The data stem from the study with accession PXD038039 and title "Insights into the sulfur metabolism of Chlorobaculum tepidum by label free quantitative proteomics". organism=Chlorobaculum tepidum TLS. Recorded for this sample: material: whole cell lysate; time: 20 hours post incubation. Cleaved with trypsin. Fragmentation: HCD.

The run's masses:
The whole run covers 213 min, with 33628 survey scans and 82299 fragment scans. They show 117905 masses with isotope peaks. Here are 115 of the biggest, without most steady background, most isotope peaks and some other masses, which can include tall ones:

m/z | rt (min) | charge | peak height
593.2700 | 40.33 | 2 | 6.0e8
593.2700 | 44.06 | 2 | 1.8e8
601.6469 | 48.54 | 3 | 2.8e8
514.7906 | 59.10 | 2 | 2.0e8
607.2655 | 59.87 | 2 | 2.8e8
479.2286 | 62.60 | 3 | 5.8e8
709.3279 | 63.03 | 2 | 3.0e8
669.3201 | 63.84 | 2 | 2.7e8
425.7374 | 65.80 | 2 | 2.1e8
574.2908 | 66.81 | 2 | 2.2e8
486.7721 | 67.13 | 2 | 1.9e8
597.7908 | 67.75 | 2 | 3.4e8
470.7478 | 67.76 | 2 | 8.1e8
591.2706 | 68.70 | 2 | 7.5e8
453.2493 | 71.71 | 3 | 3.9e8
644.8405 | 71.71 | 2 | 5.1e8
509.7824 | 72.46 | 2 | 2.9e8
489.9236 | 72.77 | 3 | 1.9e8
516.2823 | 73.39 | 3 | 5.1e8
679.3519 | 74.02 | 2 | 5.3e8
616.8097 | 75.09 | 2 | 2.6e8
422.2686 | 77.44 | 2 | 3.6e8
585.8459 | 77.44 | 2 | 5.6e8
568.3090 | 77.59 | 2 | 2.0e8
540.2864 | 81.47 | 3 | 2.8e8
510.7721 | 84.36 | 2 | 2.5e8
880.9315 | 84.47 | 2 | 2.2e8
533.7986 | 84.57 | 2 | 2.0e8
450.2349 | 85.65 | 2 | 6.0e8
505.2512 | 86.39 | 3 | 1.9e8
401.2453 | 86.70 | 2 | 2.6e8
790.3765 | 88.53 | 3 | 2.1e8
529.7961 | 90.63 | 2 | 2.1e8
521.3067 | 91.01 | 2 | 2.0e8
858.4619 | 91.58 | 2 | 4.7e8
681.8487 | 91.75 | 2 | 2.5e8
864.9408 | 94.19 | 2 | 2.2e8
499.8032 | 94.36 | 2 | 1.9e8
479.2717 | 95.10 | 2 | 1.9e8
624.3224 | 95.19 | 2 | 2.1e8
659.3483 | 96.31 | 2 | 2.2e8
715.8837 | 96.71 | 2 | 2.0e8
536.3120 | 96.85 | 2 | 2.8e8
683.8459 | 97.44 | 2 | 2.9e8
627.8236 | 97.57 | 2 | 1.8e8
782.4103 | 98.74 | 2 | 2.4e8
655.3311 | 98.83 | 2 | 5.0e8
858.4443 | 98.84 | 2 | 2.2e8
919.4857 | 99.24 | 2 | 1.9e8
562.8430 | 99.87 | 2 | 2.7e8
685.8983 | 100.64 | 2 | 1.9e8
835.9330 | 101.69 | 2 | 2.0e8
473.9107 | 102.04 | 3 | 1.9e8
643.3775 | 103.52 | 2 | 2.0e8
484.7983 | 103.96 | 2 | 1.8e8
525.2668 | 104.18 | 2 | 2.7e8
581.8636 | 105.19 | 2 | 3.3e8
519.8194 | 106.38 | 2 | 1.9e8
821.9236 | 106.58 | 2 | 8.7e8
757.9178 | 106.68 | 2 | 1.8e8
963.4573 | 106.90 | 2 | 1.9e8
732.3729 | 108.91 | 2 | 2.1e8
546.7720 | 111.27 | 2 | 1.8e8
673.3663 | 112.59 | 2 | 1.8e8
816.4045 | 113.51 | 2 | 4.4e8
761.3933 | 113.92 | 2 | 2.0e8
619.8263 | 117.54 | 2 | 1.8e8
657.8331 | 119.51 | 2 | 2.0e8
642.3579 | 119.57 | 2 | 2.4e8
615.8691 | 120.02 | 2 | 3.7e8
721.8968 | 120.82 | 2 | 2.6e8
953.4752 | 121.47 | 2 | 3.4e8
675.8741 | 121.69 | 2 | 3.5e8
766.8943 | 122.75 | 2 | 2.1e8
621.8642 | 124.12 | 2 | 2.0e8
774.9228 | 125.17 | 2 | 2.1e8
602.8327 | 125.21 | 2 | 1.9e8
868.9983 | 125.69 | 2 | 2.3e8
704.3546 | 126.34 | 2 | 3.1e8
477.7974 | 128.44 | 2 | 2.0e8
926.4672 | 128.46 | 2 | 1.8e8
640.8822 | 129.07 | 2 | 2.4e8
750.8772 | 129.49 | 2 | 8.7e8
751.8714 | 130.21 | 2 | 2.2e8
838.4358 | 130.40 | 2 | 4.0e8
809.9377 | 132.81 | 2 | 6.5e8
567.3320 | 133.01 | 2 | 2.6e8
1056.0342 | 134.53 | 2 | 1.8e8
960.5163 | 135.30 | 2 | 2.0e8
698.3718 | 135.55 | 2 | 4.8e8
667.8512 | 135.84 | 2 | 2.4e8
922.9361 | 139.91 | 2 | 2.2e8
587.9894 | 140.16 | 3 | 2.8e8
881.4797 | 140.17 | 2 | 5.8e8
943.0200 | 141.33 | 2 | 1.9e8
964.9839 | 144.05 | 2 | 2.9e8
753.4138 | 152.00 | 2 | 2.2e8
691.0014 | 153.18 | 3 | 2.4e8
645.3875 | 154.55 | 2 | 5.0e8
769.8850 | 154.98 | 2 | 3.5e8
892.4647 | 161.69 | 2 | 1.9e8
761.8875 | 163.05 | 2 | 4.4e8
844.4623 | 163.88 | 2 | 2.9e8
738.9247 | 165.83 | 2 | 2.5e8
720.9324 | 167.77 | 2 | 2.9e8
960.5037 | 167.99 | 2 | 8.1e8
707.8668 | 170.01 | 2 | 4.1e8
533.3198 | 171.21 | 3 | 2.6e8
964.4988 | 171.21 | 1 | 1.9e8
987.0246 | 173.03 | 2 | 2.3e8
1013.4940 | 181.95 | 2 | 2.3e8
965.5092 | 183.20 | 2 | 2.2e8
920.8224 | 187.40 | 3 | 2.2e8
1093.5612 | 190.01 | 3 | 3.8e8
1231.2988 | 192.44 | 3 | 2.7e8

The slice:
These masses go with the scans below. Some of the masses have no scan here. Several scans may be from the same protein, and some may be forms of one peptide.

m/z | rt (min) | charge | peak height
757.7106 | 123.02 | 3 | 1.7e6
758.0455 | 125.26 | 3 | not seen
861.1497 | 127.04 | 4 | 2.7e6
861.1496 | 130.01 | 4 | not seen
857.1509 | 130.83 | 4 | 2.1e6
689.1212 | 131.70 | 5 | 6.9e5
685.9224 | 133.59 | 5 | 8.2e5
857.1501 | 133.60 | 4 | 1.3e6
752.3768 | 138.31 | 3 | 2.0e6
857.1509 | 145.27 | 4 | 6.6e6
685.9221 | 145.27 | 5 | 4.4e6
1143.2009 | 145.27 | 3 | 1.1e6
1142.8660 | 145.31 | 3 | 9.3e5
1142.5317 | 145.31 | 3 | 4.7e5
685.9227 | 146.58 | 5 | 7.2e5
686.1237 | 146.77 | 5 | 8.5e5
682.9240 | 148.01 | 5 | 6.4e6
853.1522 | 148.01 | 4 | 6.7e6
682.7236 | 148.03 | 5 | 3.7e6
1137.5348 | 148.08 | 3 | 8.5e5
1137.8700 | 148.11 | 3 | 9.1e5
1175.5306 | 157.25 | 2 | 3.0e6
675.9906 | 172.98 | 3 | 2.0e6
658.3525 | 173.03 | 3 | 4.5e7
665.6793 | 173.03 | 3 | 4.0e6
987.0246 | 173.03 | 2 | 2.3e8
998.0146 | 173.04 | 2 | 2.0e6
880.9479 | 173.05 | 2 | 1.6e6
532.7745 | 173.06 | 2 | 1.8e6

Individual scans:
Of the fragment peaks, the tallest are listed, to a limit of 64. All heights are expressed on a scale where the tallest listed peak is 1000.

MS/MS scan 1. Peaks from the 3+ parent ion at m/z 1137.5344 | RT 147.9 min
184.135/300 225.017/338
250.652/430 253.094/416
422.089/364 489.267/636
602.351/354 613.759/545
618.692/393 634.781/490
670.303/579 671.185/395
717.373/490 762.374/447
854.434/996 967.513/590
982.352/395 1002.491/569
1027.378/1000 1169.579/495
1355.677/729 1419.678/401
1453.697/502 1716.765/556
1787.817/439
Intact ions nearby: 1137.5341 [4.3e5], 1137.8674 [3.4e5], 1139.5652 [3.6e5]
Suggested sequence: MIDHGENDDKIIAVAADDMSVSDIHDIGDLGK via the M+1 peak
Probability: 90%
Competing matches: -
Ions assigned: 253.094: internal DH; 489.267: y5; 602.351: y6; 634.781: b11^2+; 717.373: y7; 854.434: y8; 967.513: y9; 1027.378: b9; 1169.579: y11; 1355.677: y13; 1419.678: y27-H2O^2+; 1716.765: y16; 1787.817: y17

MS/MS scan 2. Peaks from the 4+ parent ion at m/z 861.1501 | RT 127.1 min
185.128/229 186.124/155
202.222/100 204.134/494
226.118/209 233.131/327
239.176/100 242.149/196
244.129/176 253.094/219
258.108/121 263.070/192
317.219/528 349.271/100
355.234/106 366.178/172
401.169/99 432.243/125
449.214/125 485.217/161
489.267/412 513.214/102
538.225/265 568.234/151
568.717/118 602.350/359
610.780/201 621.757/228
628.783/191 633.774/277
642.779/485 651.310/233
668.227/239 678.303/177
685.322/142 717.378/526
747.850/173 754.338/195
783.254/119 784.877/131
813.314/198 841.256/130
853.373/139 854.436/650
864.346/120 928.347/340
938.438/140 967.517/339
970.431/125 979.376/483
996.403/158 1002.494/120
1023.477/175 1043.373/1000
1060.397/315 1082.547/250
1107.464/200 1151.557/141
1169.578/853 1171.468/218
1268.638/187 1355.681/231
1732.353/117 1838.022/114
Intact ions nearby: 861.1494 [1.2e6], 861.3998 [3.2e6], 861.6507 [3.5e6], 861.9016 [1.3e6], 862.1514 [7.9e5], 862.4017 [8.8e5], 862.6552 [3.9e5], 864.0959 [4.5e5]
Suggested sequence: M[+15.9949]IDHGENDDKIIAVAADDM[+15.9949]SVSDIHDIGDLGK
Probability: 99%
Competing matches: -
Ions assigned: 185.128: internal IA; 186.124: y2-H2O; 204.134: y2; 233.131: a2; 242.149: internal AVA; 244.129: internal DK; 253.094: internal DH; 258.108: internal AAD; 263.070: internal DM[+15.9949]; 317.219: y3; 355.234: internal IAVA; 366.178: internal IDH; 401.169: internal DIGD; 432.243: y4; 449.214: b4-CH4SO; 485.217: a4; 489.267: y5; 513.214: b4; 602.350: y6; 633.774: b11-H2O^2+; 642.779: b11^2+; 717.378: y7; 813.314: b7; 854.436: y8; 864.346: b8-CH4SO; 928.347: b8; 967.517: y9; 970.431: b18^2+; 979.376: b9-CH4SO; 1043.373: b9; 1082.547: y10; 1107.464: b10-CH4SO; 1169.578: y11; 1171.468: b10; 1268.638: y12; 1355.681: y13

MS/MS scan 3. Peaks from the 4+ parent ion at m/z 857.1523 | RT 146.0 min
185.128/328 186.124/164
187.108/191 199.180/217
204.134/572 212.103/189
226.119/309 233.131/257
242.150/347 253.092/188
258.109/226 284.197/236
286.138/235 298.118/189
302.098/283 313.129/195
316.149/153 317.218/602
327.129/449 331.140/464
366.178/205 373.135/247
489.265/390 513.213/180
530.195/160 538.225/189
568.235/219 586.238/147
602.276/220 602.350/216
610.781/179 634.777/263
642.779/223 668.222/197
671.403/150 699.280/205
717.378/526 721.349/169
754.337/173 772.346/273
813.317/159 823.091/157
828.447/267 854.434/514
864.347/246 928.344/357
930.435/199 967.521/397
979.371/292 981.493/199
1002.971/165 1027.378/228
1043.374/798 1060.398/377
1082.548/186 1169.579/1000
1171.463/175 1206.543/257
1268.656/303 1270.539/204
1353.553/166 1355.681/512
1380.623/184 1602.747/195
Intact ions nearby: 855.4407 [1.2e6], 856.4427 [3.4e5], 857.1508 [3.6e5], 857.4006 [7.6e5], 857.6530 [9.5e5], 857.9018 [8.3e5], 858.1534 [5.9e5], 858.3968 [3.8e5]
Compared with scan 2, this peptide measures about 15.99 Da lighter. The peaks in common include that scan's y6, y7, y8, y9, y10, y11, y12 and y13.
Suggested sequence: M[+15.9949]IDHGENDDKIIAVAADDMSVSDIHDIGDLGK
Probability: 99%
Competing matches: -
Ions assigned: 185.128: internal IA; 186.124: y2-H2O; 187.108: y2-NH3; 204.134: y2; 233.131: a2; 242.150: internal AVA; 253.092: internal DH; 258.109: internal AAD; 284.197: internal IAV; 286.138: internal DIG; 302.098: internal ADD; 316.149: internal SDI; 317.218: y3; 366.178: internal IDH; 373.135: internal AADD; 489.265: y5; 513.213: b4; 586.238: b10^2+; 602.350: y6; 642.779: b11^2+; 699.280: b6; 717.378: y7; 813.317: b7; 854.434: y8; 864.347: b8-CH4SO; 928.344: b8; 967.521: y9; 979.371: b9-CH4SO; 1043.374: b9; 1082.548: y10; 1169.579: y11; 1171.463: b10; 1268.656: y12; 1355.681: y13

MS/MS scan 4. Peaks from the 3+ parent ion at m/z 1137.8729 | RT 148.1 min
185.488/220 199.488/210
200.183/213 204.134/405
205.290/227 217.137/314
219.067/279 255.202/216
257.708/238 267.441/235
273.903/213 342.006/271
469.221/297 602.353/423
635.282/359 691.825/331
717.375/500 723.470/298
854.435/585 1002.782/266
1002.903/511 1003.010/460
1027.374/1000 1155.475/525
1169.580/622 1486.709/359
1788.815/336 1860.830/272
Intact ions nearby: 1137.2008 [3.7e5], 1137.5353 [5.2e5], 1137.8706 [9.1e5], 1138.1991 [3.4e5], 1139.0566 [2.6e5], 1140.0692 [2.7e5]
Suggested sequence: MIDHGENDDKIIAVAADDMSVSDIHDIGDLGK via the M+2 peak
Probability: 90%
Competing matches: -
Ions assigned: 204.134: y2; 217.137: a2; 602.353: y6; 717.375: y7; 854.435: y8; 1027.374: b9; 1155.475: b10; 1169.580: y11; 1486.709: y14

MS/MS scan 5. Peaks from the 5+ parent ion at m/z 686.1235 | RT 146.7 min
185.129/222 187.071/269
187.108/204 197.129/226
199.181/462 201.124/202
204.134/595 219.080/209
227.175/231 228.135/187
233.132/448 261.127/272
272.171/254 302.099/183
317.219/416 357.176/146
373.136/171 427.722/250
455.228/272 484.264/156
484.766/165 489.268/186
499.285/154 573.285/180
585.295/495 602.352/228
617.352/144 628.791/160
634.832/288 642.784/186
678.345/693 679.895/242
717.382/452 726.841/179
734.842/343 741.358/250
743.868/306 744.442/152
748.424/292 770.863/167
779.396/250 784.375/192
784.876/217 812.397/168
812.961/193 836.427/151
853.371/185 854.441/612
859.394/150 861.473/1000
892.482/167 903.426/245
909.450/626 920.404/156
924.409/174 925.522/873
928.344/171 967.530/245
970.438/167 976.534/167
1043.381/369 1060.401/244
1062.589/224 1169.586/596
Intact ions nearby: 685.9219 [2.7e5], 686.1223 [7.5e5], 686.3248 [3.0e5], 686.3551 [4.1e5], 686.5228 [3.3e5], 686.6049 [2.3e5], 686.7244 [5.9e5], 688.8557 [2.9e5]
Suggested sequence: M[+15.9949]IDHGENDDKIIAVAADDMSVSDIHDIGDLGK via the M+1 peak
Probability: 99%
Competing matches: -
Ions assigned: 185.129: internal IA; 187.071: internal GE; 187.108: y2-NH3; 197.129: b2-CH4SO; 199.181: internal II-CO; 204.134: y2; 219.080: internal MS; 227.175: internal II; 233.132: a2; 261.127: b2; 302.099: internal ADD; 317.219: y3; 357.176: internal VAAD; 373.136: internal AADD; 427.722: y8^2+; 484.264: y9^2+; 484.766: y9^2+ iso1; 489.268: y5; 585.295: y11^2+; 602.352: y6; 634.832: y12^2+; 642.784: b11^2+; 678.345: y13^2+; 717.382: y7; 734.842: b13^2+; 743.868: y14^2+; 784.375: b14^2+; 784.876: b14^2+ iso1; 836.427: y8-H2O; 854.441: y8; 928.344: b8; 967.530: y9; 970.438: b18^2+; 1043.381: b9; 1169.586: y11

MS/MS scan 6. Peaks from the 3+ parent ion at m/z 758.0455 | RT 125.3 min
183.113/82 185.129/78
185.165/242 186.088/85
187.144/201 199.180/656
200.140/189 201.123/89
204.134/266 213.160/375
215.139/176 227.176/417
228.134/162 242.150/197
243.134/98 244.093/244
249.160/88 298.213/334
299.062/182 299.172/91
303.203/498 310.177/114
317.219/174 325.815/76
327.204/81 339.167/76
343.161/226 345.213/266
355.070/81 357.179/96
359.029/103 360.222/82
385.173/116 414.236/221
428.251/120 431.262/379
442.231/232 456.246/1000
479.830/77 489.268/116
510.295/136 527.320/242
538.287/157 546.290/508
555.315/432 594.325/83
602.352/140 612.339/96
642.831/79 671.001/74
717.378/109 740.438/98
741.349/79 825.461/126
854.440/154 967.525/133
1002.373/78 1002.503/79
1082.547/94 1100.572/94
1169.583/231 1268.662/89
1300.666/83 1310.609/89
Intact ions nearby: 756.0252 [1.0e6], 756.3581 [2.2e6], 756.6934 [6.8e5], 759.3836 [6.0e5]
Suggested sequence: IIAVAADDM[+15.9949]SVSDIHDIGDLGK via the M+1 peak
Probability: 99%
Competing matches: -
Ions assigned: 199.180: a2; 204.134: y2; 227.176: b2; 242.150: internal AVA; 298.213: b3; 317.219: y3; 343.161: internal GDLG; 357.179: internal VAAD; 414.236: y4-H2O; 489.268: y5; 602.352: y6; 717.378: y7; 854.440: y8; 967.525: y9; 1082.547: y10; 1169.583: y11; 1268.662: y12

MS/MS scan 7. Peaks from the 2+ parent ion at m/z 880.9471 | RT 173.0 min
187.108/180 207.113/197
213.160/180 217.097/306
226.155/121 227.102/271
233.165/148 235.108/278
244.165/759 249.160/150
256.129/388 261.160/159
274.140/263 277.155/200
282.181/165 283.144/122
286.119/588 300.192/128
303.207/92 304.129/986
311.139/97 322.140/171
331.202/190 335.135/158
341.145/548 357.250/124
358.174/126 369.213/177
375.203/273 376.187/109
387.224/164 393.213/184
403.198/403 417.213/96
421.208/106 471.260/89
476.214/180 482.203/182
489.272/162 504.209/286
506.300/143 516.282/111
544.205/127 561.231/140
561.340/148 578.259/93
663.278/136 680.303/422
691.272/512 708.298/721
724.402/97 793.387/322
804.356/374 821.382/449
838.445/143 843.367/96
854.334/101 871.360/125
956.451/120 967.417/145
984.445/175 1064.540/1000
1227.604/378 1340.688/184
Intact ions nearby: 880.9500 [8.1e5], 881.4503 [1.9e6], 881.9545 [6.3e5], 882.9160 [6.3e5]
Suggested sequence: FSSVLYPENYGFIPK
Probability: 99%
Competing matches: -
Ions assigned: 207.113: a2; 217.097: b2-H2O; 226.155: y2-H2O; 235.108: b2; 244.165: y2; 256.129: internal SSV-H2O; 274.140: internal SSV; 282.181: internal SVL-H2O; 300.192: internal SVL; 304.129: b3-H2O; 322.140: b3; 335.135: internal NYG; 341.145: internal PEN; 357.250: y3; 387.224: internal SSVL; 393.213: a4; 403.198: b4-H2O; 421.208: b4; 482.203: internal NYGF; 504.209: internal YPEN; 516.282: b5-H2O; 561.231: internal PENYG; 561.340: y5; 708.298: internal PENYGF; 724.402: y6; 838.445: y7; 1064.540: y9; 1227.604: y10; 1340.688: y11

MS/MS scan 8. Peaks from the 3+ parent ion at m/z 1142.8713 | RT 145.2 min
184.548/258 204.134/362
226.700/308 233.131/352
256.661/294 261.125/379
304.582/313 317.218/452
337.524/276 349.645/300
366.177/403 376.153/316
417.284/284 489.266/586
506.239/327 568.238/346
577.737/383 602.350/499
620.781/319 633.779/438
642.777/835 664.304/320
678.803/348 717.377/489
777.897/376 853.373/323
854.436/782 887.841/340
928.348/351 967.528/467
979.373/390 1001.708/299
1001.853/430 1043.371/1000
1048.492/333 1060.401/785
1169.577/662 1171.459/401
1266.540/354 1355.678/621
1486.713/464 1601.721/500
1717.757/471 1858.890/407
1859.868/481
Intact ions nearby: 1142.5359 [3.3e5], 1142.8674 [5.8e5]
Suggested sequence: M[+15.9949]IDHGENDDKIIAVAADDMSVSDIHDIGDLGK via the M+1 peak
Probability: 99%
Competing matches: -
Ions assigned: 204.134: y2; 233.131: a2; 261.125: b2; 317.218: y3; 366.177: internal IDH; 376.153: b3; 489.266: y5; 506.239: b5-CH4SO; 602.350: y6; 633.779: b11-H2O^2+; 642.777: b11^2+; 717.377: y7; 854.436: y8; 928.348: b8; 967.528: y9; 979.373: b9-CH4SO; 1043.371: b9; 1169.577: y11; 1171.459: b10; 1266.540: b11-H2O; 1355.678: y13; 1486.713: y14

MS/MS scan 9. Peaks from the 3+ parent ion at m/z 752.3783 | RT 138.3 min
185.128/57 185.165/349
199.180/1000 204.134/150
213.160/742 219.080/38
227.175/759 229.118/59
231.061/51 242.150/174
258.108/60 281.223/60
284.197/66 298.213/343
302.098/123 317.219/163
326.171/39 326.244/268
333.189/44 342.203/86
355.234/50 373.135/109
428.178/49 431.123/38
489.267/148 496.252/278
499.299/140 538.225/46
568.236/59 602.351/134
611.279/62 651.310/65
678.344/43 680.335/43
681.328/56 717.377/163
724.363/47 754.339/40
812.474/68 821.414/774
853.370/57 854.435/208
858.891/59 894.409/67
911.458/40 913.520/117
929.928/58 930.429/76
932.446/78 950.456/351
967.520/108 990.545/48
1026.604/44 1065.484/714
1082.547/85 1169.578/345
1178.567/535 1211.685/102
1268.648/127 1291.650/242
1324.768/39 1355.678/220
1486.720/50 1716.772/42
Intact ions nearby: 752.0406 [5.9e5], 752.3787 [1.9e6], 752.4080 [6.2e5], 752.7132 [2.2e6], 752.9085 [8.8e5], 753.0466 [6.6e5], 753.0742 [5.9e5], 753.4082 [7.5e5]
Against scan 3, the neutral mass is about 1170.47 Da lighter. Recurring here: scan 3's y6, y7, y8, y9, y10, y11, y12 and y13.
Suggested sequence: IIAVAADDMSVSDIHDIGDLGK
Probability: 99%
Competing matches: -
Ions assigned: 199.180: a2; 204.134: y2; 227.175: b2; 242.150: internal AVA; 258.108: internal AAD; 284.197: internal IAV; 298.213: b3; 302.098: internal ADD; 317.219: y3; 355.234: internal IAVA; 373.135: internal AADD; 489.267: y5; 602.351: y6; 678.344: y13^2+; 717.377: y7; 854.435: y8; 858.891: y16^2+; 894.409: y17^2+; 929.928: y18^2+; 930.429: y18^2+ iso1; 967.520: y9; 1082.547: y10; 1169.578: y11; 1268.648: y12; 1355.678: y13; 1486.720: y14; 1716.772: y16
Likely interfering peptide: LLETAM[+15.9949]QELGQITGQKPQVR/3 at m/z 752.74, with 499.299: y4; 812.474: y7; 913.520: y8; 1026.604: y9; 1211.685: y11; 1324.768: y12

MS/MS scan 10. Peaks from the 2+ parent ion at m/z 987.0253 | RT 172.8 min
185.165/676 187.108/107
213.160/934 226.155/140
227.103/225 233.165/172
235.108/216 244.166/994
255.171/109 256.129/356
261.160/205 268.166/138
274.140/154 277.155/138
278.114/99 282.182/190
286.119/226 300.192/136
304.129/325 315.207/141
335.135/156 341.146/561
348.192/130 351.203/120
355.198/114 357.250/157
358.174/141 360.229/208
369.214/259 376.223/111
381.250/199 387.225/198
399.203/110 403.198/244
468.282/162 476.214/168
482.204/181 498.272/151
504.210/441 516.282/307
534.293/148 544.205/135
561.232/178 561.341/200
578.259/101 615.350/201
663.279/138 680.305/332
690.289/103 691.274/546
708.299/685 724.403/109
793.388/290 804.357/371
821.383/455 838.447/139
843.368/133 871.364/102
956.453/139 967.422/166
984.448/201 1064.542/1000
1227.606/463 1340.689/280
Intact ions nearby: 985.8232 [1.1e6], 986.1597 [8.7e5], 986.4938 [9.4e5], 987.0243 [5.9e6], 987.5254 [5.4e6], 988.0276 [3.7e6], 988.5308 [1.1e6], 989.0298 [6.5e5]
Compared with scan 7, the neutral mass is about 212.16 Da heavier. The two peak together, so the shorter may have broken off the longer in the ion source. Recurring here: scan 7's y2, y3, y5, y6, y7, y9, y10 and y11. Shifted by that mass: that scan's b3 to 534.293 (b5 here).
Suggested sequence: VLFSSVLYPENYGFIPK
Probability: 99%
Competing matches: -
Ions assigned: 185.165: a2; 213.160: b2; 226.155: y2-H2O; 244.166: y2; 256.129: internal SSV-H2O; 274.140: internal SSV; 282.182: internal SVL-H2O; 300.192: internal SVL; 335.135: internal NYG; 341.146: internal PEN; 348.192: internal LFS; 357.250: y3; 360.229: b3; 376.223: internal VLY; 387.225: internal SSVL; 482.204: internal NYGF; 504.210: internal YPEN; 516.282: b5-H2O; 534.293: b5; 561.232: internal PENYG; 561.341: y5; 615.350: b6-H2O; 708.299: internal PENYGF; 724.403: y6; 838.447: y7; 1064.542: y9; 1227.606: y10; 1340.689: y11

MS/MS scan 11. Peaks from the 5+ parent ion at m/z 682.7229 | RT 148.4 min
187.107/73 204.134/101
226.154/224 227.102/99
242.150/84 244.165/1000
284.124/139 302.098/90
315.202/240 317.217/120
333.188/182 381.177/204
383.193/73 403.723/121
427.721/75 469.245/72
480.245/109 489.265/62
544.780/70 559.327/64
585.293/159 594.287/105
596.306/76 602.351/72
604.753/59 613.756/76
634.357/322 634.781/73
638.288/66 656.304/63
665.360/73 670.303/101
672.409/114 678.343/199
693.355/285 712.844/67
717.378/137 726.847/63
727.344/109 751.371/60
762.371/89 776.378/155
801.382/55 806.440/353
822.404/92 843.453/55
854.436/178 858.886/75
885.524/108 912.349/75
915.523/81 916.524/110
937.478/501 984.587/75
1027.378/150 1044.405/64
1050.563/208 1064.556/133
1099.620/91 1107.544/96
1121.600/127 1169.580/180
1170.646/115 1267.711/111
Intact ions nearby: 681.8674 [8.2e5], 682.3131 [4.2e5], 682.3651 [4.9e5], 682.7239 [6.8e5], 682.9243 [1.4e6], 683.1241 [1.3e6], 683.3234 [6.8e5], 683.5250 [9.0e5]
Relative to scan 3, this peptide measures about 16.00 Da lighter. Recurring here: that scan's y2, y3, y5, y6, y7, y8 and y11. Shifted by that mass, divided by the ion's charge: that scan's b8 to 912.349, b9 to 1027.378, b11^2+ to 634.781.
Suggested sequence: MIDHGENDDKIIAVAADDMSVSDIHDIGDLGK
Probability: 90%
Competing matches: -
Ions assigned: 187.107: y2-NH3; 204.134: y2; 242.150: internal AVA; 302.098: internal ADD; 317.217: y3; 427.721: y8^2+; 489.265: y5; 585.293: y11^2+; 602.351: y6; 634.781: b11^2+; 678.343: y13^2+; 717.378: y7; 726.847: b13^2+; 727.344: b13^2+ iso1; 776.378: b14^2+; 801.382: y15^2+; 854.436: y8; 858.886: y16^2+; 912.349: b8; 1027.378: b9; 1169.580: y11

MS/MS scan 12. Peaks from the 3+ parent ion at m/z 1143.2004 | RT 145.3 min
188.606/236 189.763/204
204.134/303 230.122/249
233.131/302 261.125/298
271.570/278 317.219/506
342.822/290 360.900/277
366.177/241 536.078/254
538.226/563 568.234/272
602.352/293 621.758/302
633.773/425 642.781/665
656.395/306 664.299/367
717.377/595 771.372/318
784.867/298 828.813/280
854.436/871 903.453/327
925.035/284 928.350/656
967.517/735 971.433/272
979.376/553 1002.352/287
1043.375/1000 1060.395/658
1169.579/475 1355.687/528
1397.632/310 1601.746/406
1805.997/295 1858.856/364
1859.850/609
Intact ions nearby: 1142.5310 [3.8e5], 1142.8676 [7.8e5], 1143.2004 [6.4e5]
Suggested sequence: M[+15.9949]IDHGENDDKIIAVAADDMSVSDIHDIGDLGK via the M+2 peak
Probability: 90%
Competing matches: -
Ions assigned: 204.134: y2; 233.131: a2; 261.125: b2; 317.219: y3; 366.177: internal IDH; 602.352: y6; 633.773: b11-H2O^2+; 642.781: b11^2+; 717.377: y7; 854.436: y8; 928.350: b8; 967.517: y9; 979.376: b9-CH4SO; 1043.375: b9; 1169.579: y11; 1355.687: y13; 1397.632: b12; 1601.746: y15; 1858.856: y18; 1859.850: y18 iso1

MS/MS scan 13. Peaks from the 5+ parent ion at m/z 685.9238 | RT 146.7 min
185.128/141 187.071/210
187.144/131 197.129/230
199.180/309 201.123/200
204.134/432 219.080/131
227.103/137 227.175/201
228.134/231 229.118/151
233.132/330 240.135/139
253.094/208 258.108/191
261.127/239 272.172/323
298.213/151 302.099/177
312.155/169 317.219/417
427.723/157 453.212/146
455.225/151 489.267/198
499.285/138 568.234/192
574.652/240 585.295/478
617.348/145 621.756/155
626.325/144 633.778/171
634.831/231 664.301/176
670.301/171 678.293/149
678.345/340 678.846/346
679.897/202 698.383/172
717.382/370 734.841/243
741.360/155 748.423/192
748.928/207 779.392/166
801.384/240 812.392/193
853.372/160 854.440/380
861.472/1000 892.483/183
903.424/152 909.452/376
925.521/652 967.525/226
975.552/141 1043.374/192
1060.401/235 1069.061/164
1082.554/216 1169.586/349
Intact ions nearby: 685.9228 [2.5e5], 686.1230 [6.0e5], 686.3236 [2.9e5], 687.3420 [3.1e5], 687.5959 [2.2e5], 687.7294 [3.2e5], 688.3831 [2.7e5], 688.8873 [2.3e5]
Same neutral mass as scan 3, in a different charge state. Recurring here: that scan's y2, y3, y5, y7, y8, y9, y10 and y11.
Suggested sequence: M[+15.9949]IDHGENDDKIIAVAADDMSVSDIHDIGDLGK
Probability: 90%
Competing matches: -
Ions assigned: 197.129: b2-CH4SO; 204.134: y2; 233.132: a2; 258.108: internal AAD; 261.127: b2; 298.213: internal IIA; 302.099: internal ADD; 312.155: b3-CH4SO; 317.219: y3; 427.723: y8^2+; 453.212: internal SDIH; 489.267: y5; 585.295: y11^2+; 626.325: y12-NH3^2+; 633.778: b11-H2O^2+; 634.831: y12^2+; 678.345: y13^2+; 678.846: y13^2+ iso1; 717.382: y7; 734.841: b13^2+; 801.384: y15^2+; 854.440: y8; 967.525: y9; 1043.374: b9; 1082.554: y10; 1169.586: y11

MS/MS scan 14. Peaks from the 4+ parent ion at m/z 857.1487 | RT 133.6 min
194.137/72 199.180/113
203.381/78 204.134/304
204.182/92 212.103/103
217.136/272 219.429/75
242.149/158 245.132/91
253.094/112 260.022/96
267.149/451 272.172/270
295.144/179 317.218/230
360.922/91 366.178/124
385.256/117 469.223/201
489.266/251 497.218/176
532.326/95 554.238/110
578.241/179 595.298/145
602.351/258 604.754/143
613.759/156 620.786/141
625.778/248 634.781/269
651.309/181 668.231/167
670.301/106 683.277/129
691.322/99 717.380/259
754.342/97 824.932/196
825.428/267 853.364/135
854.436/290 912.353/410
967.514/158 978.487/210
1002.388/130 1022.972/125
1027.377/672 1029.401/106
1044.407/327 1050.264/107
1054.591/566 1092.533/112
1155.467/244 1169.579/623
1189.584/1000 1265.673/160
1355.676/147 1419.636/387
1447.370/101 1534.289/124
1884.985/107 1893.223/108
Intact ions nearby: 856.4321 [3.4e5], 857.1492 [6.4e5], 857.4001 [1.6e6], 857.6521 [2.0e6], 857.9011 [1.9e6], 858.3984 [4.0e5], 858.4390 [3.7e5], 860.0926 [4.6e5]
The same precursor as scan 3, but 12 min earlier. A modification may sit on another residue here, which would move the fragments between the two sites. The peaks in common include that scan's y3, y5, y6, y7, y8, y9, y11 and y13.
Suggested sequence: MIDHGENDDKIIAVAADDM[+15.9949]SVSDIHDIGDLGK
Probability: 99%
Competing matches: -
Ions assigned: 204.134: y2; 217.136: a2; 242.149: internal AVA; 245.132: b2; 253.094: internal DH; 317.218: y3; 366.178: internal IDH; 469.223: a4; 489.266: y5; 497.218: b4; 554.238: b5; 578.241: b10^2+; 602.351: y6; 625.778: b11-H2O^2+; 634.781: b11^2+; 683.277: b6; 691.322: b12^2+; 717.380: y7; 854.436: y8; 912.353: b8; 967.514: y9; 1022.972: y20^2+; 1027.377: b9; 1155.467: b10; 1169.579: y11; 1355.676: y13

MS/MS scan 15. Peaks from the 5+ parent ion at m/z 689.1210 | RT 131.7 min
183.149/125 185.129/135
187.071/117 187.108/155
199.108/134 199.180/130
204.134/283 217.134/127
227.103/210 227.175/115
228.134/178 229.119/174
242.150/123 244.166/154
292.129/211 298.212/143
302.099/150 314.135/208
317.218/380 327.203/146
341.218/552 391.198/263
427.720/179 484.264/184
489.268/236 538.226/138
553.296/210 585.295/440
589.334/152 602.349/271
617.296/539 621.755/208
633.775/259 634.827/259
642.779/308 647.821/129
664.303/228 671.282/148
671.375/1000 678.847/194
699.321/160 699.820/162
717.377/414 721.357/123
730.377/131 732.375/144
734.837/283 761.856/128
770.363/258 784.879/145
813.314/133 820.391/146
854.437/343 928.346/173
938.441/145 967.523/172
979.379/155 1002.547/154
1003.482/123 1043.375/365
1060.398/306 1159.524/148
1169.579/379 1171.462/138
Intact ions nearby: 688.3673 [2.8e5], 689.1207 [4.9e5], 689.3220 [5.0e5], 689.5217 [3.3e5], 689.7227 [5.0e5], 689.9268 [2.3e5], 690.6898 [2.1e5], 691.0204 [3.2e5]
Same neutral mass as scan 2, in a different charge state, but 5 min later. Recurring here: that scan's y2, y3, y5, y6, y7, y8, y9 and y11.
Suggested sequence: M[+15.9949]IDHGENDDKIIAVAADDM[+15.9949]SVSDIHDIGDLGK
Probability: 99%
Competing matches: -
Ions assigned: 187.108: y2-NH3; 204.134: y2; 242.150: internal AVA; 298.212: internal IIA; 302.099: internal ADD; 317.218: y3; 427.720: y8^2+; 484.264: y9^2+; 489.268: y5; 585.295: y11^2+; 602.349: y6; 633.775: b11-H2O^2+; 634.827: y12^2+; 642.779: b11^2+; 699.321: b12^2+; 699.820: b12^2+ iso1; 717.377: y7; 734.837: b13^2+; 813.314: b7; 854.437: y8; 928.346: b8; 967.523: y9; 979.379: b9-CH4SO; 1043.375: b9; 1169.579: y11; 1171.462: b10

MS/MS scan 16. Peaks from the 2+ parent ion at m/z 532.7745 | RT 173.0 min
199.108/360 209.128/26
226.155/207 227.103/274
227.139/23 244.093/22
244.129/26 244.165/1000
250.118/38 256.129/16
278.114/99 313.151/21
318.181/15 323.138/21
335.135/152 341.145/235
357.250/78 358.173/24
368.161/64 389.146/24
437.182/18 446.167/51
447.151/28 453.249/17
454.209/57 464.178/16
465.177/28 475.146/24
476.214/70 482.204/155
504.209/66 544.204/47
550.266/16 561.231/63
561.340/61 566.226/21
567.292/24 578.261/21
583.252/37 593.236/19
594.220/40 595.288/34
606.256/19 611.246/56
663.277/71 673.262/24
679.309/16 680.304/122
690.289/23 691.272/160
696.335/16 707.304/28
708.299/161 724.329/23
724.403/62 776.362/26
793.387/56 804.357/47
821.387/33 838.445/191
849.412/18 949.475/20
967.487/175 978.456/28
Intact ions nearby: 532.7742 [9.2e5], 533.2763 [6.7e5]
Relative to scan 7, the neutral mass is about 696.35 Da lighter. The two peak together, so the shorter may have broken off the longer in the ion source. Recurring here: that scan's y2, y3, y5, y6 and y7.
Suggested sequence: PENYGFIPK
Probability: 99%
Competing matches: -
Ions assigned: 199.108: a2; 226.155: y2-H2O; 227.103: b2; 227.139: y2-NH3; 244.093: internal EN; 244.165: y2; 250.118: internal NY-CO; 278.114: internal NY; 313.151: a3; 318.181: internal GFI; 323.138: b3-H2O; 335.135: internal NYG; 341.145: b3; 357.250: y3; 368.161: internal YGF; 464.178: internal ENYG; 476.214: a4; 482.204: internal NYGF; 504.209: b4; 544.204: b5-NH3; 561.231: b5; 561.340: y5; 680.304: a6; 690.289: b6-H2O; 691.272: b6-NH3; 708.299: b6; 724.403: y6; 793.387: a7; 804.357: b7-NH3; 821.387: b7; 838.445: y7; 949.475: y8-H2O; 967.487: y8

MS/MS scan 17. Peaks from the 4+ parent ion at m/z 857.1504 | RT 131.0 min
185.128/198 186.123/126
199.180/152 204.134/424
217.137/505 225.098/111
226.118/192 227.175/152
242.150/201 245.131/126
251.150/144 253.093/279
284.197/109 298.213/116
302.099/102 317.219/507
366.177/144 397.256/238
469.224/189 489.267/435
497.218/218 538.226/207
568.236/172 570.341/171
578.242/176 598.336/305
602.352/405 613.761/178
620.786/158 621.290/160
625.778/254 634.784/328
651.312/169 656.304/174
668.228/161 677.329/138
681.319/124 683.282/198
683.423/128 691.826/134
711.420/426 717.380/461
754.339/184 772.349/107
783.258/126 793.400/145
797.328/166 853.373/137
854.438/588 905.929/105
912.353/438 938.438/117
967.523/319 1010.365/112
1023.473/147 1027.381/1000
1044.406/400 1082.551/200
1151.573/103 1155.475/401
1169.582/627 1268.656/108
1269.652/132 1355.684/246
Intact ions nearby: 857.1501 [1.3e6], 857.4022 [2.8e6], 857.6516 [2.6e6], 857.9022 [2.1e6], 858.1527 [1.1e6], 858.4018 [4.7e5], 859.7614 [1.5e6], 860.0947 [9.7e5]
The same precursor as scan 14, but 3 min earlier. Recurring here: that scan's y3, y5, y6, y7, y8, y9, y11 and y13.
Suggested sequence: MIDHGENDDKIIAVAADDM[+15.9949]SVSDIHDIGDLGK
Probability: 99%
Competing matches: -
Ions assigned: 185.128: internal IA; 186.123: y2-H2O; 199.180: internal II-CO; 204.134: y2; 217.137: a2; 225.098: internal DH-CO; 227.175: internal II; 242.150: internal AVA; 245.131: b2; 251.150: internal IH; 253.093: internal DH; 284.197: internal IAV; 298.213: internal IIA; 302.099: internal ADD; 317.219: y3; 366.177: internal IDH; 469.224: a4; 489.267: y5; 497.218: b4; 578.242: b10^2+; 602.352: y6; 625.778: b11-H2O^2+; 634.784: b11^2+; 683.282: b6; 717.380: y7; 797.328: b7; 854.438: y8; 912.353: b8; 967.523: y9; 1027.381: b9; 1082.551: y10; 1151.573: y11-H2O; 1155.475: b10; 1169.582: y11; 1268.656: y12; 1269.652: y12 iso1; 1355.684: y13

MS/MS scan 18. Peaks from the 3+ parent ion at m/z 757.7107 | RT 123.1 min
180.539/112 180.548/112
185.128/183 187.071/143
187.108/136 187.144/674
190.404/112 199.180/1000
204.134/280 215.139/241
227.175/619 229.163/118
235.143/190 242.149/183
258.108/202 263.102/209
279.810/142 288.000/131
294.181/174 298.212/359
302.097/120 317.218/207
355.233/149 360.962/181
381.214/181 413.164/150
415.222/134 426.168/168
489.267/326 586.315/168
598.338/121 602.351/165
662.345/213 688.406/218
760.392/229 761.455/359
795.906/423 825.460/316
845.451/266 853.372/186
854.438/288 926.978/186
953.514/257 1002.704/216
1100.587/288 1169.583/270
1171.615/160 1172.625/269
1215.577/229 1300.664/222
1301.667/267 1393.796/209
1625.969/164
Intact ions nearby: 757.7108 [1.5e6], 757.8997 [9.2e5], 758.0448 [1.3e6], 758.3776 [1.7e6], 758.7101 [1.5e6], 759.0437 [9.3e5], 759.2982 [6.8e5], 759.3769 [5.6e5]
Compared with scan 9, this peptide measures about 16.00 Da heavier. Recurring here: scan 9's b2, b3, y2, y3, y5, y6, y8 and y11.
Suggested sequence: IIAVAADDM[+15.9949]SVSDIHDIGDLGK
Probability: 90%
Competing matches: -
Ions assigned: 187.108: y2-NH3; 199.180: a2; 204.134: y2; 227.175: b2; 242.149: internal AVA; 258.108: internal AAD; 298.212: b3; 302.097: internal ADD; 317.218: y3; 355.233: internal IAVA; 415.222: y4-NH3; 489.267: y5; 602.351: y6; 854.438: y8; 1169.583: y11

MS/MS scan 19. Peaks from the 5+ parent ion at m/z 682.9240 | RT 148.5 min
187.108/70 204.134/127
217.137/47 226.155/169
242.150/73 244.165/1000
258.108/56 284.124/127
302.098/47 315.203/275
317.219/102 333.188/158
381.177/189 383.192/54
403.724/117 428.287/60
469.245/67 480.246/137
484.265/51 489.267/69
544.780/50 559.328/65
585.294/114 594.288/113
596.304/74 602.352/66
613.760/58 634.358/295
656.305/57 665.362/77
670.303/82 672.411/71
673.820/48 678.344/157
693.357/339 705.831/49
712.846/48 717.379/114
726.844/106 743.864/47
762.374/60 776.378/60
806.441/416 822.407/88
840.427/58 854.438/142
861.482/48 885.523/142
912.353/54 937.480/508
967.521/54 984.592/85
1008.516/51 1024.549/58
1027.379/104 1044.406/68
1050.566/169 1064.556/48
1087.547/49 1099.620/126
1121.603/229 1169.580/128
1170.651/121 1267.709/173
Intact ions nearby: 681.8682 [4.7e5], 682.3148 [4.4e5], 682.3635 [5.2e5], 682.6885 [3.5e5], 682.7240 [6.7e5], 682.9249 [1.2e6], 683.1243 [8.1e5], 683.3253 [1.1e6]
Suggested sequence: MIDHGENDDKIIAVAADDMSVSDIHDIGDLGK via the M+1 peak
Probability: 90%
Competing matches: -
Ions assigned: 187.108: y2-NH3; 204.134: y2; 217.137: a2; 242.150: internal AVA; 258.108: internal AAD; 302.098: internal ADD; 317.219: y3; 484.265: y9^2+; 489.267: y5; 585.294: y11^2+; 602.352: y6; 678.344: y13^2+; 717.379: y7; 726.844: b13^2+; 743.864: y14^2+; 776.378: b14^2+; 854.438: y8; 912.353: b8; 967.521: y9; 1027.379: b9; 1169.580: y11

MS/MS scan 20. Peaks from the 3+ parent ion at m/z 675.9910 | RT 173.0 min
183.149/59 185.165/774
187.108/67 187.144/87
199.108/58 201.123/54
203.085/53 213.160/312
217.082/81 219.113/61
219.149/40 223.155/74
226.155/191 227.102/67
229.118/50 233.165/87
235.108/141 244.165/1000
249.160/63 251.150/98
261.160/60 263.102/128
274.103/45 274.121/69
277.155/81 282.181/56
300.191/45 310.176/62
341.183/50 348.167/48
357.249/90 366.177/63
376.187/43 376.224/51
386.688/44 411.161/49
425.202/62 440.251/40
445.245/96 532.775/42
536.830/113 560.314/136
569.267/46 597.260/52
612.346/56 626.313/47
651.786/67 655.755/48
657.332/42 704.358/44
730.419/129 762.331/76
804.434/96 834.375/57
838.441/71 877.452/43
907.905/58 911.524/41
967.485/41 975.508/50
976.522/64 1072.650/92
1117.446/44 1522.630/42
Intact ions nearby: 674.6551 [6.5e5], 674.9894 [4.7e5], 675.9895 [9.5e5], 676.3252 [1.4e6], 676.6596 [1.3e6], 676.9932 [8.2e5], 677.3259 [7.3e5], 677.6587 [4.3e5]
Suggested sequence: VLFSSVLYPENYGFIPK plus an iron(III) ion in place of three protons (+52.911 Da), site not determined
Probability: 40%
Competing matches: -
Ions assigned: 185.165: a2; 213.160: b2; 226.155: y2-H2O; 244.165: y2; 282.181: internal SVL-H2O; 300.191: internal SVL; 357.249: y3; 376.224: internal VLY; 838.441: y7; 1117.446: y9; 1522.630: b13

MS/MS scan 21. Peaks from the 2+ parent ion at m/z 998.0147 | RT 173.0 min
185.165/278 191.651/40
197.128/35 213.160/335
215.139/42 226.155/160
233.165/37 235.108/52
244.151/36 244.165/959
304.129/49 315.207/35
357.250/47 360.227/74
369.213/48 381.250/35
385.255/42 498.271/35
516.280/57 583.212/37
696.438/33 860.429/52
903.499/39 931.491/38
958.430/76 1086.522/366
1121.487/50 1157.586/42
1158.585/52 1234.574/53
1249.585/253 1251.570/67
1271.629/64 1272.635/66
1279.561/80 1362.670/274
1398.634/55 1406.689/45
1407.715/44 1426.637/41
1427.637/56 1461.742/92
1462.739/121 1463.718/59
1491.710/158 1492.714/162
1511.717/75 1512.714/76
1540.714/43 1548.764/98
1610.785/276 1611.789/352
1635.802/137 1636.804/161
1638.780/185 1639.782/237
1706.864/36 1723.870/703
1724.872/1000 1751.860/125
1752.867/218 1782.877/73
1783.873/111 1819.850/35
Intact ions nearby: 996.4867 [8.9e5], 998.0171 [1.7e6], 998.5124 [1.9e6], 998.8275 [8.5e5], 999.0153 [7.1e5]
Against scan 10, the neutral mass is about 21.98 Da heavier. Shared peaks include scan 10's b2, b3, y2 and y3. Shifted by that mass: that scan's y9 to 1086.522, y10 to 1249.585, y11 to 1362.670.
Suggested sequence: VLFSSVLYPENYGFIPK + a sodium ion in place of a proton (+21.982 Da) (site open)
Probability: 90%
Competing matches: -
Ions assigned: 185.165: a2; 213.160: b2; 226.155: y2-H2O; 235.108: internal FS; 244.165: y2; 357.250: y3; 360.227: b3; 516.280: b5-H2O; 583.212: internal PE[+21.9819]NYG; 1086.522: y9; 1157.586: b10; 1158.585: b10 iso1; 1249.585: y10; 1271.629: b11; 1272.635: b11 iso1; 1362.670: y11; 1461.742: y12; 1462.739: y12 iso1; 1463.718: a13; 1491.710: b13; 1492.714: b13 iso1; 1548.764: y13; 1610.785: a14; 1611.789: a14 iso1; 1635.802: y14; 1636.804: y14 iso1; 1638.780: b14; 1639.782: b14 iso1; 1723.870: a15; 1724.872: a15 iso1; 1751.860: b15; 1752.867: b15 iso1; 1782.877: y15; 1783.873: y15 iso1

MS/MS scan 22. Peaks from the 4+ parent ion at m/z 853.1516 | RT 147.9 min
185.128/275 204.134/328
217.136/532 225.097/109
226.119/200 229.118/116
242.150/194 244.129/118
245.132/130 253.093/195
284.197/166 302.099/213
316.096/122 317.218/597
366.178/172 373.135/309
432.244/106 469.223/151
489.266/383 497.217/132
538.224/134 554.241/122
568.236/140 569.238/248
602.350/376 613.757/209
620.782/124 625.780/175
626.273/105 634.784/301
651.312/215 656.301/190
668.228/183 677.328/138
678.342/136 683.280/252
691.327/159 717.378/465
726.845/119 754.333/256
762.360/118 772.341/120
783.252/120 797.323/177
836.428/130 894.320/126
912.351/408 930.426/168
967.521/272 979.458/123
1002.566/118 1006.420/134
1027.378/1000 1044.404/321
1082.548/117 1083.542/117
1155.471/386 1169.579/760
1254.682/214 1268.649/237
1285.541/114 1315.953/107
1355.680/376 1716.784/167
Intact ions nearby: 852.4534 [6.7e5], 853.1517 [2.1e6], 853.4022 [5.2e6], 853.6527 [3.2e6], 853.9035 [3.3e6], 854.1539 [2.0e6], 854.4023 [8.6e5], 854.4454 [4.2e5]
The same neutral mass as scan 11, at another charge. Shared peaks include scan 11's b13^2+, y2, y3, y5, y6, y7, y11 and y13^2+.
Suggested sequence: MIDHGENDDKIIAVAADDMSVSDIHDIGDLGK
Probability: 99%
Competing matches: -
Ions assigned: 185.128: internal IA; 204.134: y2; 217.136: a2; 225.097: internal DH-CO; 229.118: internal ID; 242.150: internal AVA; 244.129: internal DK; 245.132: b2; 253.093: internal DH; 284.197: internal IAV; 302.099: internal ADD; 317.218: y3; 366.178: internal IDH; 373.135: internal AADD; 432.244: y4; 469.223: a4; 489.266: y5; 497.217: b4; 554.241: b5; 569.238: b10-H2O^2+; 602.350: y6; 625.780: b11-H2O^2+; 626.273: b11-NH3^2+; 634.784: b11^2+; 678.342: y13^2+; 683.280: b6; 691.327: b12^2+; 717.378: y7; 726.845: b13^2+; 797.323: b7; 836.428: y8-H2O; 912.351: b8; 967.521: y9; 979.458: y19^2+; 1027.378: b9; 1082.548: y10; 1083.542: y10 iso1; 1155.471: b10; 1169.579: y11; 1268.649: y12; 1355.680: y13; 1716.784: y16

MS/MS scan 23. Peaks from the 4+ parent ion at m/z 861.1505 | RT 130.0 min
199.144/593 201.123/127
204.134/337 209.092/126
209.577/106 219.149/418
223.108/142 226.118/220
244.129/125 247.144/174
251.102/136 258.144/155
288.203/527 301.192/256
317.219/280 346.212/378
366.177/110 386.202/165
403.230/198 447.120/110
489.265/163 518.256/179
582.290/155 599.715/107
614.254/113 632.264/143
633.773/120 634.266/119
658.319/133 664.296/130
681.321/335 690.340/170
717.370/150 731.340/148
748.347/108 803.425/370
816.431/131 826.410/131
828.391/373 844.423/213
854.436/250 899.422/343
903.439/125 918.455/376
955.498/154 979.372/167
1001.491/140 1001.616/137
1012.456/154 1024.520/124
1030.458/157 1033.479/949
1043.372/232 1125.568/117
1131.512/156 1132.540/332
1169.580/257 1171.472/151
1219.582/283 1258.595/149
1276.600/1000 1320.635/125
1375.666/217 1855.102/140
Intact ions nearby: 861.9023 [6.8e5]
The same precursor as scan 2, but 3 min later. Shared peaks include scan 2's b9, b10, y2, y3, y5, y7, y8 and y11.
Suggested sequence: M[+15.9949]IDHGENDDKIIAVAADDM[+15.9949]SVSDIHDIGDLGK
Probability: 90%
Competing matches: -
Ions assigned: 204.134: y2; 317.219: y3; 489.265: y5; 633.773: b11-H2O^2+; 634.266: b11-NH3^2+; 717.370: y7; 854.436: y8; 979.372: b9-CH4SO; 1043.372: b9; 1169.580: y11; 1171.472: b10

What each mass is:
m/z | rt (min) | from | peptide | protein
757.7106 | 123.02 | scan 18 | IIAVAADDM[+15.9949]SVSDIHDIGDLGK | ppa
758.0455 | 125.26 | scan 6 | IIAVAADDM[+15.9949]SVSDIHDIGDLGK via the M+1 peak | ppa
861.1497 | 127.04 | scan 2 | M[+15.9949]IDHGENDDKIIAVAADDM[+15.9949]SVSDIHDIGDLGK | ppa
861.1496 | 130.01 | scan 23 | M[+15.9949]IDHGENDDKIIAVAADDM[+15.9949]SVSDIHDIGDLGK | ppa
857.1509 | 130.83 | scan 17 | MIDHGENDDKIIAVAADDM[+15.9949]SVSDIHDIGDLGK | ppa
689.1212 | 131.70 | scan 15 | M[+15.9949]IDHGENDDKIIAVAADDM[+15.9949]SVSDIHDIGDLGK | ppa
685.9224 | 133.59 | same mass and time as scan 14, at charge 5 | MIDHGENDDKIIAVAADDM[+15.9949]SVSDIHDIGDLGK | ppa
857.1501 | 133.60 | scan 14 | MIDHGENDDKIIAVAADDM[+15.9949]SVSDIHDIGDLGK | ppa
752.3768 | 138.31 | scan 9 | IIAVAADDMSVSDIHDIGDLGK | ppa
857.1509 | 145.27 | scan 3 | M[+15.9949]IDHGENDDKIIAVAADDMSVSDIHDIGDLGK | ppa
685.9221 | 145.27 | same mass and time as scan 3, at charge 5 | M[+15.9949]IDHGENDDKIIAVAADDMSVSDIHDIGDLGK | ppa
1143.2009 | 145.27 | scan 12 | M[+15.9949]IDHGENDDKIIAVAADDMSVSDIHDIGDLGK via the M+2 peak | ppa
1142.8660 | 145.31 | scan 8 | M[+15.9949]IDHGENDDKIIAVAADDMSVSDIHDIGDLGK via the M+1 peak | ppa
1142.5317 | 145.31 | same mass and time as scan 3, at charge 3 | M[+15.9949]IDHGENDDKIIAVAADDMSVSDIHDIGDLGK | ppa
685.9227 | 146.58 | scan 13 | M[+15.9949]IDHGENDDKIIAVAADDMSVSDIHDIGDLGK | ppa
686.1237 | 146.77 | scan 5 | M[+15.9949]IDHGENDDKIIAVAADDMSVSDIHDIGDLGK via the M+1 peak | ppa
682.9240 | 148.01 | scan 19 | MIDHGENDDKIIAVAADDMSVSDIHDIGDLGK via the M+1 peak | ppa
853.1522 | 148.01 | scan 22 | MIDHGENDDKIIAVAADDMSVSDIHDIGDLGK | ppa
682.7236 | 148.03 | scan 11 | MIDHGENDDKIIAVAADDMSVSDIHDIGDLGK | ppa
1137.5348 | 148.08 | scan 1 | MIDHGENDDKIIAVAADDMSVSDIHDIGDLGK via the M+1 peak | ppa
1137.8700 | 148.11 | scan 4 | MIDHGENDDKIIAVAADDMSVSDIHDIGDLGK via the M+2 peak | ppa
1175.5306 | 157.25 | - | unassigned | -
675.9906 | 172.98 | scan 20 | VLFSSVLYPENYGFIPK, carrying an iron(III) ion in place of three protons (+52.911 Da) at an undetermined site (only a guess) | ppa, if the peptide is right
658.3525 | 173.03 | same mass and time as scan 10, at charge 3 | VLFSSVLYPENYGFIPK | ppa
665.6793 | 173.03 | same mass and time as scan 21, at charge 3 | VLFSSVLYPENYGFIPK with a sodium ion in place of a proton (+21.982 Da); the site is not settled | ppa
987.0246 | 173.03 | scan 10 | VLFSSVLYPENYGFIPK | ppa
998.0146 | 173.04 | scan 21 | VLFSSVLYPENYGFIPK, carrying a sodium ion in place of a proton (+21.982 Da) at an undetermined site | ppa
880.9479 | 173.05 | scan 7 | FSSVLYPENYGFIPK | ppa
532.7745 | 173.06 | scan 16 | PENYGFIPK | ppa

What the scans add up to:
- Scans 1, 2, 3, 4, 5, 6, 7, 8, 9, 10, 11, 12, 13, 14, 15, 16, 17, 18, 19, 21, 22 and 23: 5 peptides of inorganic diphosphatase (ppa, Q8KE67). These scans cover residues 7-23 and 58-89 of its 137 residues. Scan 20 may belong here too.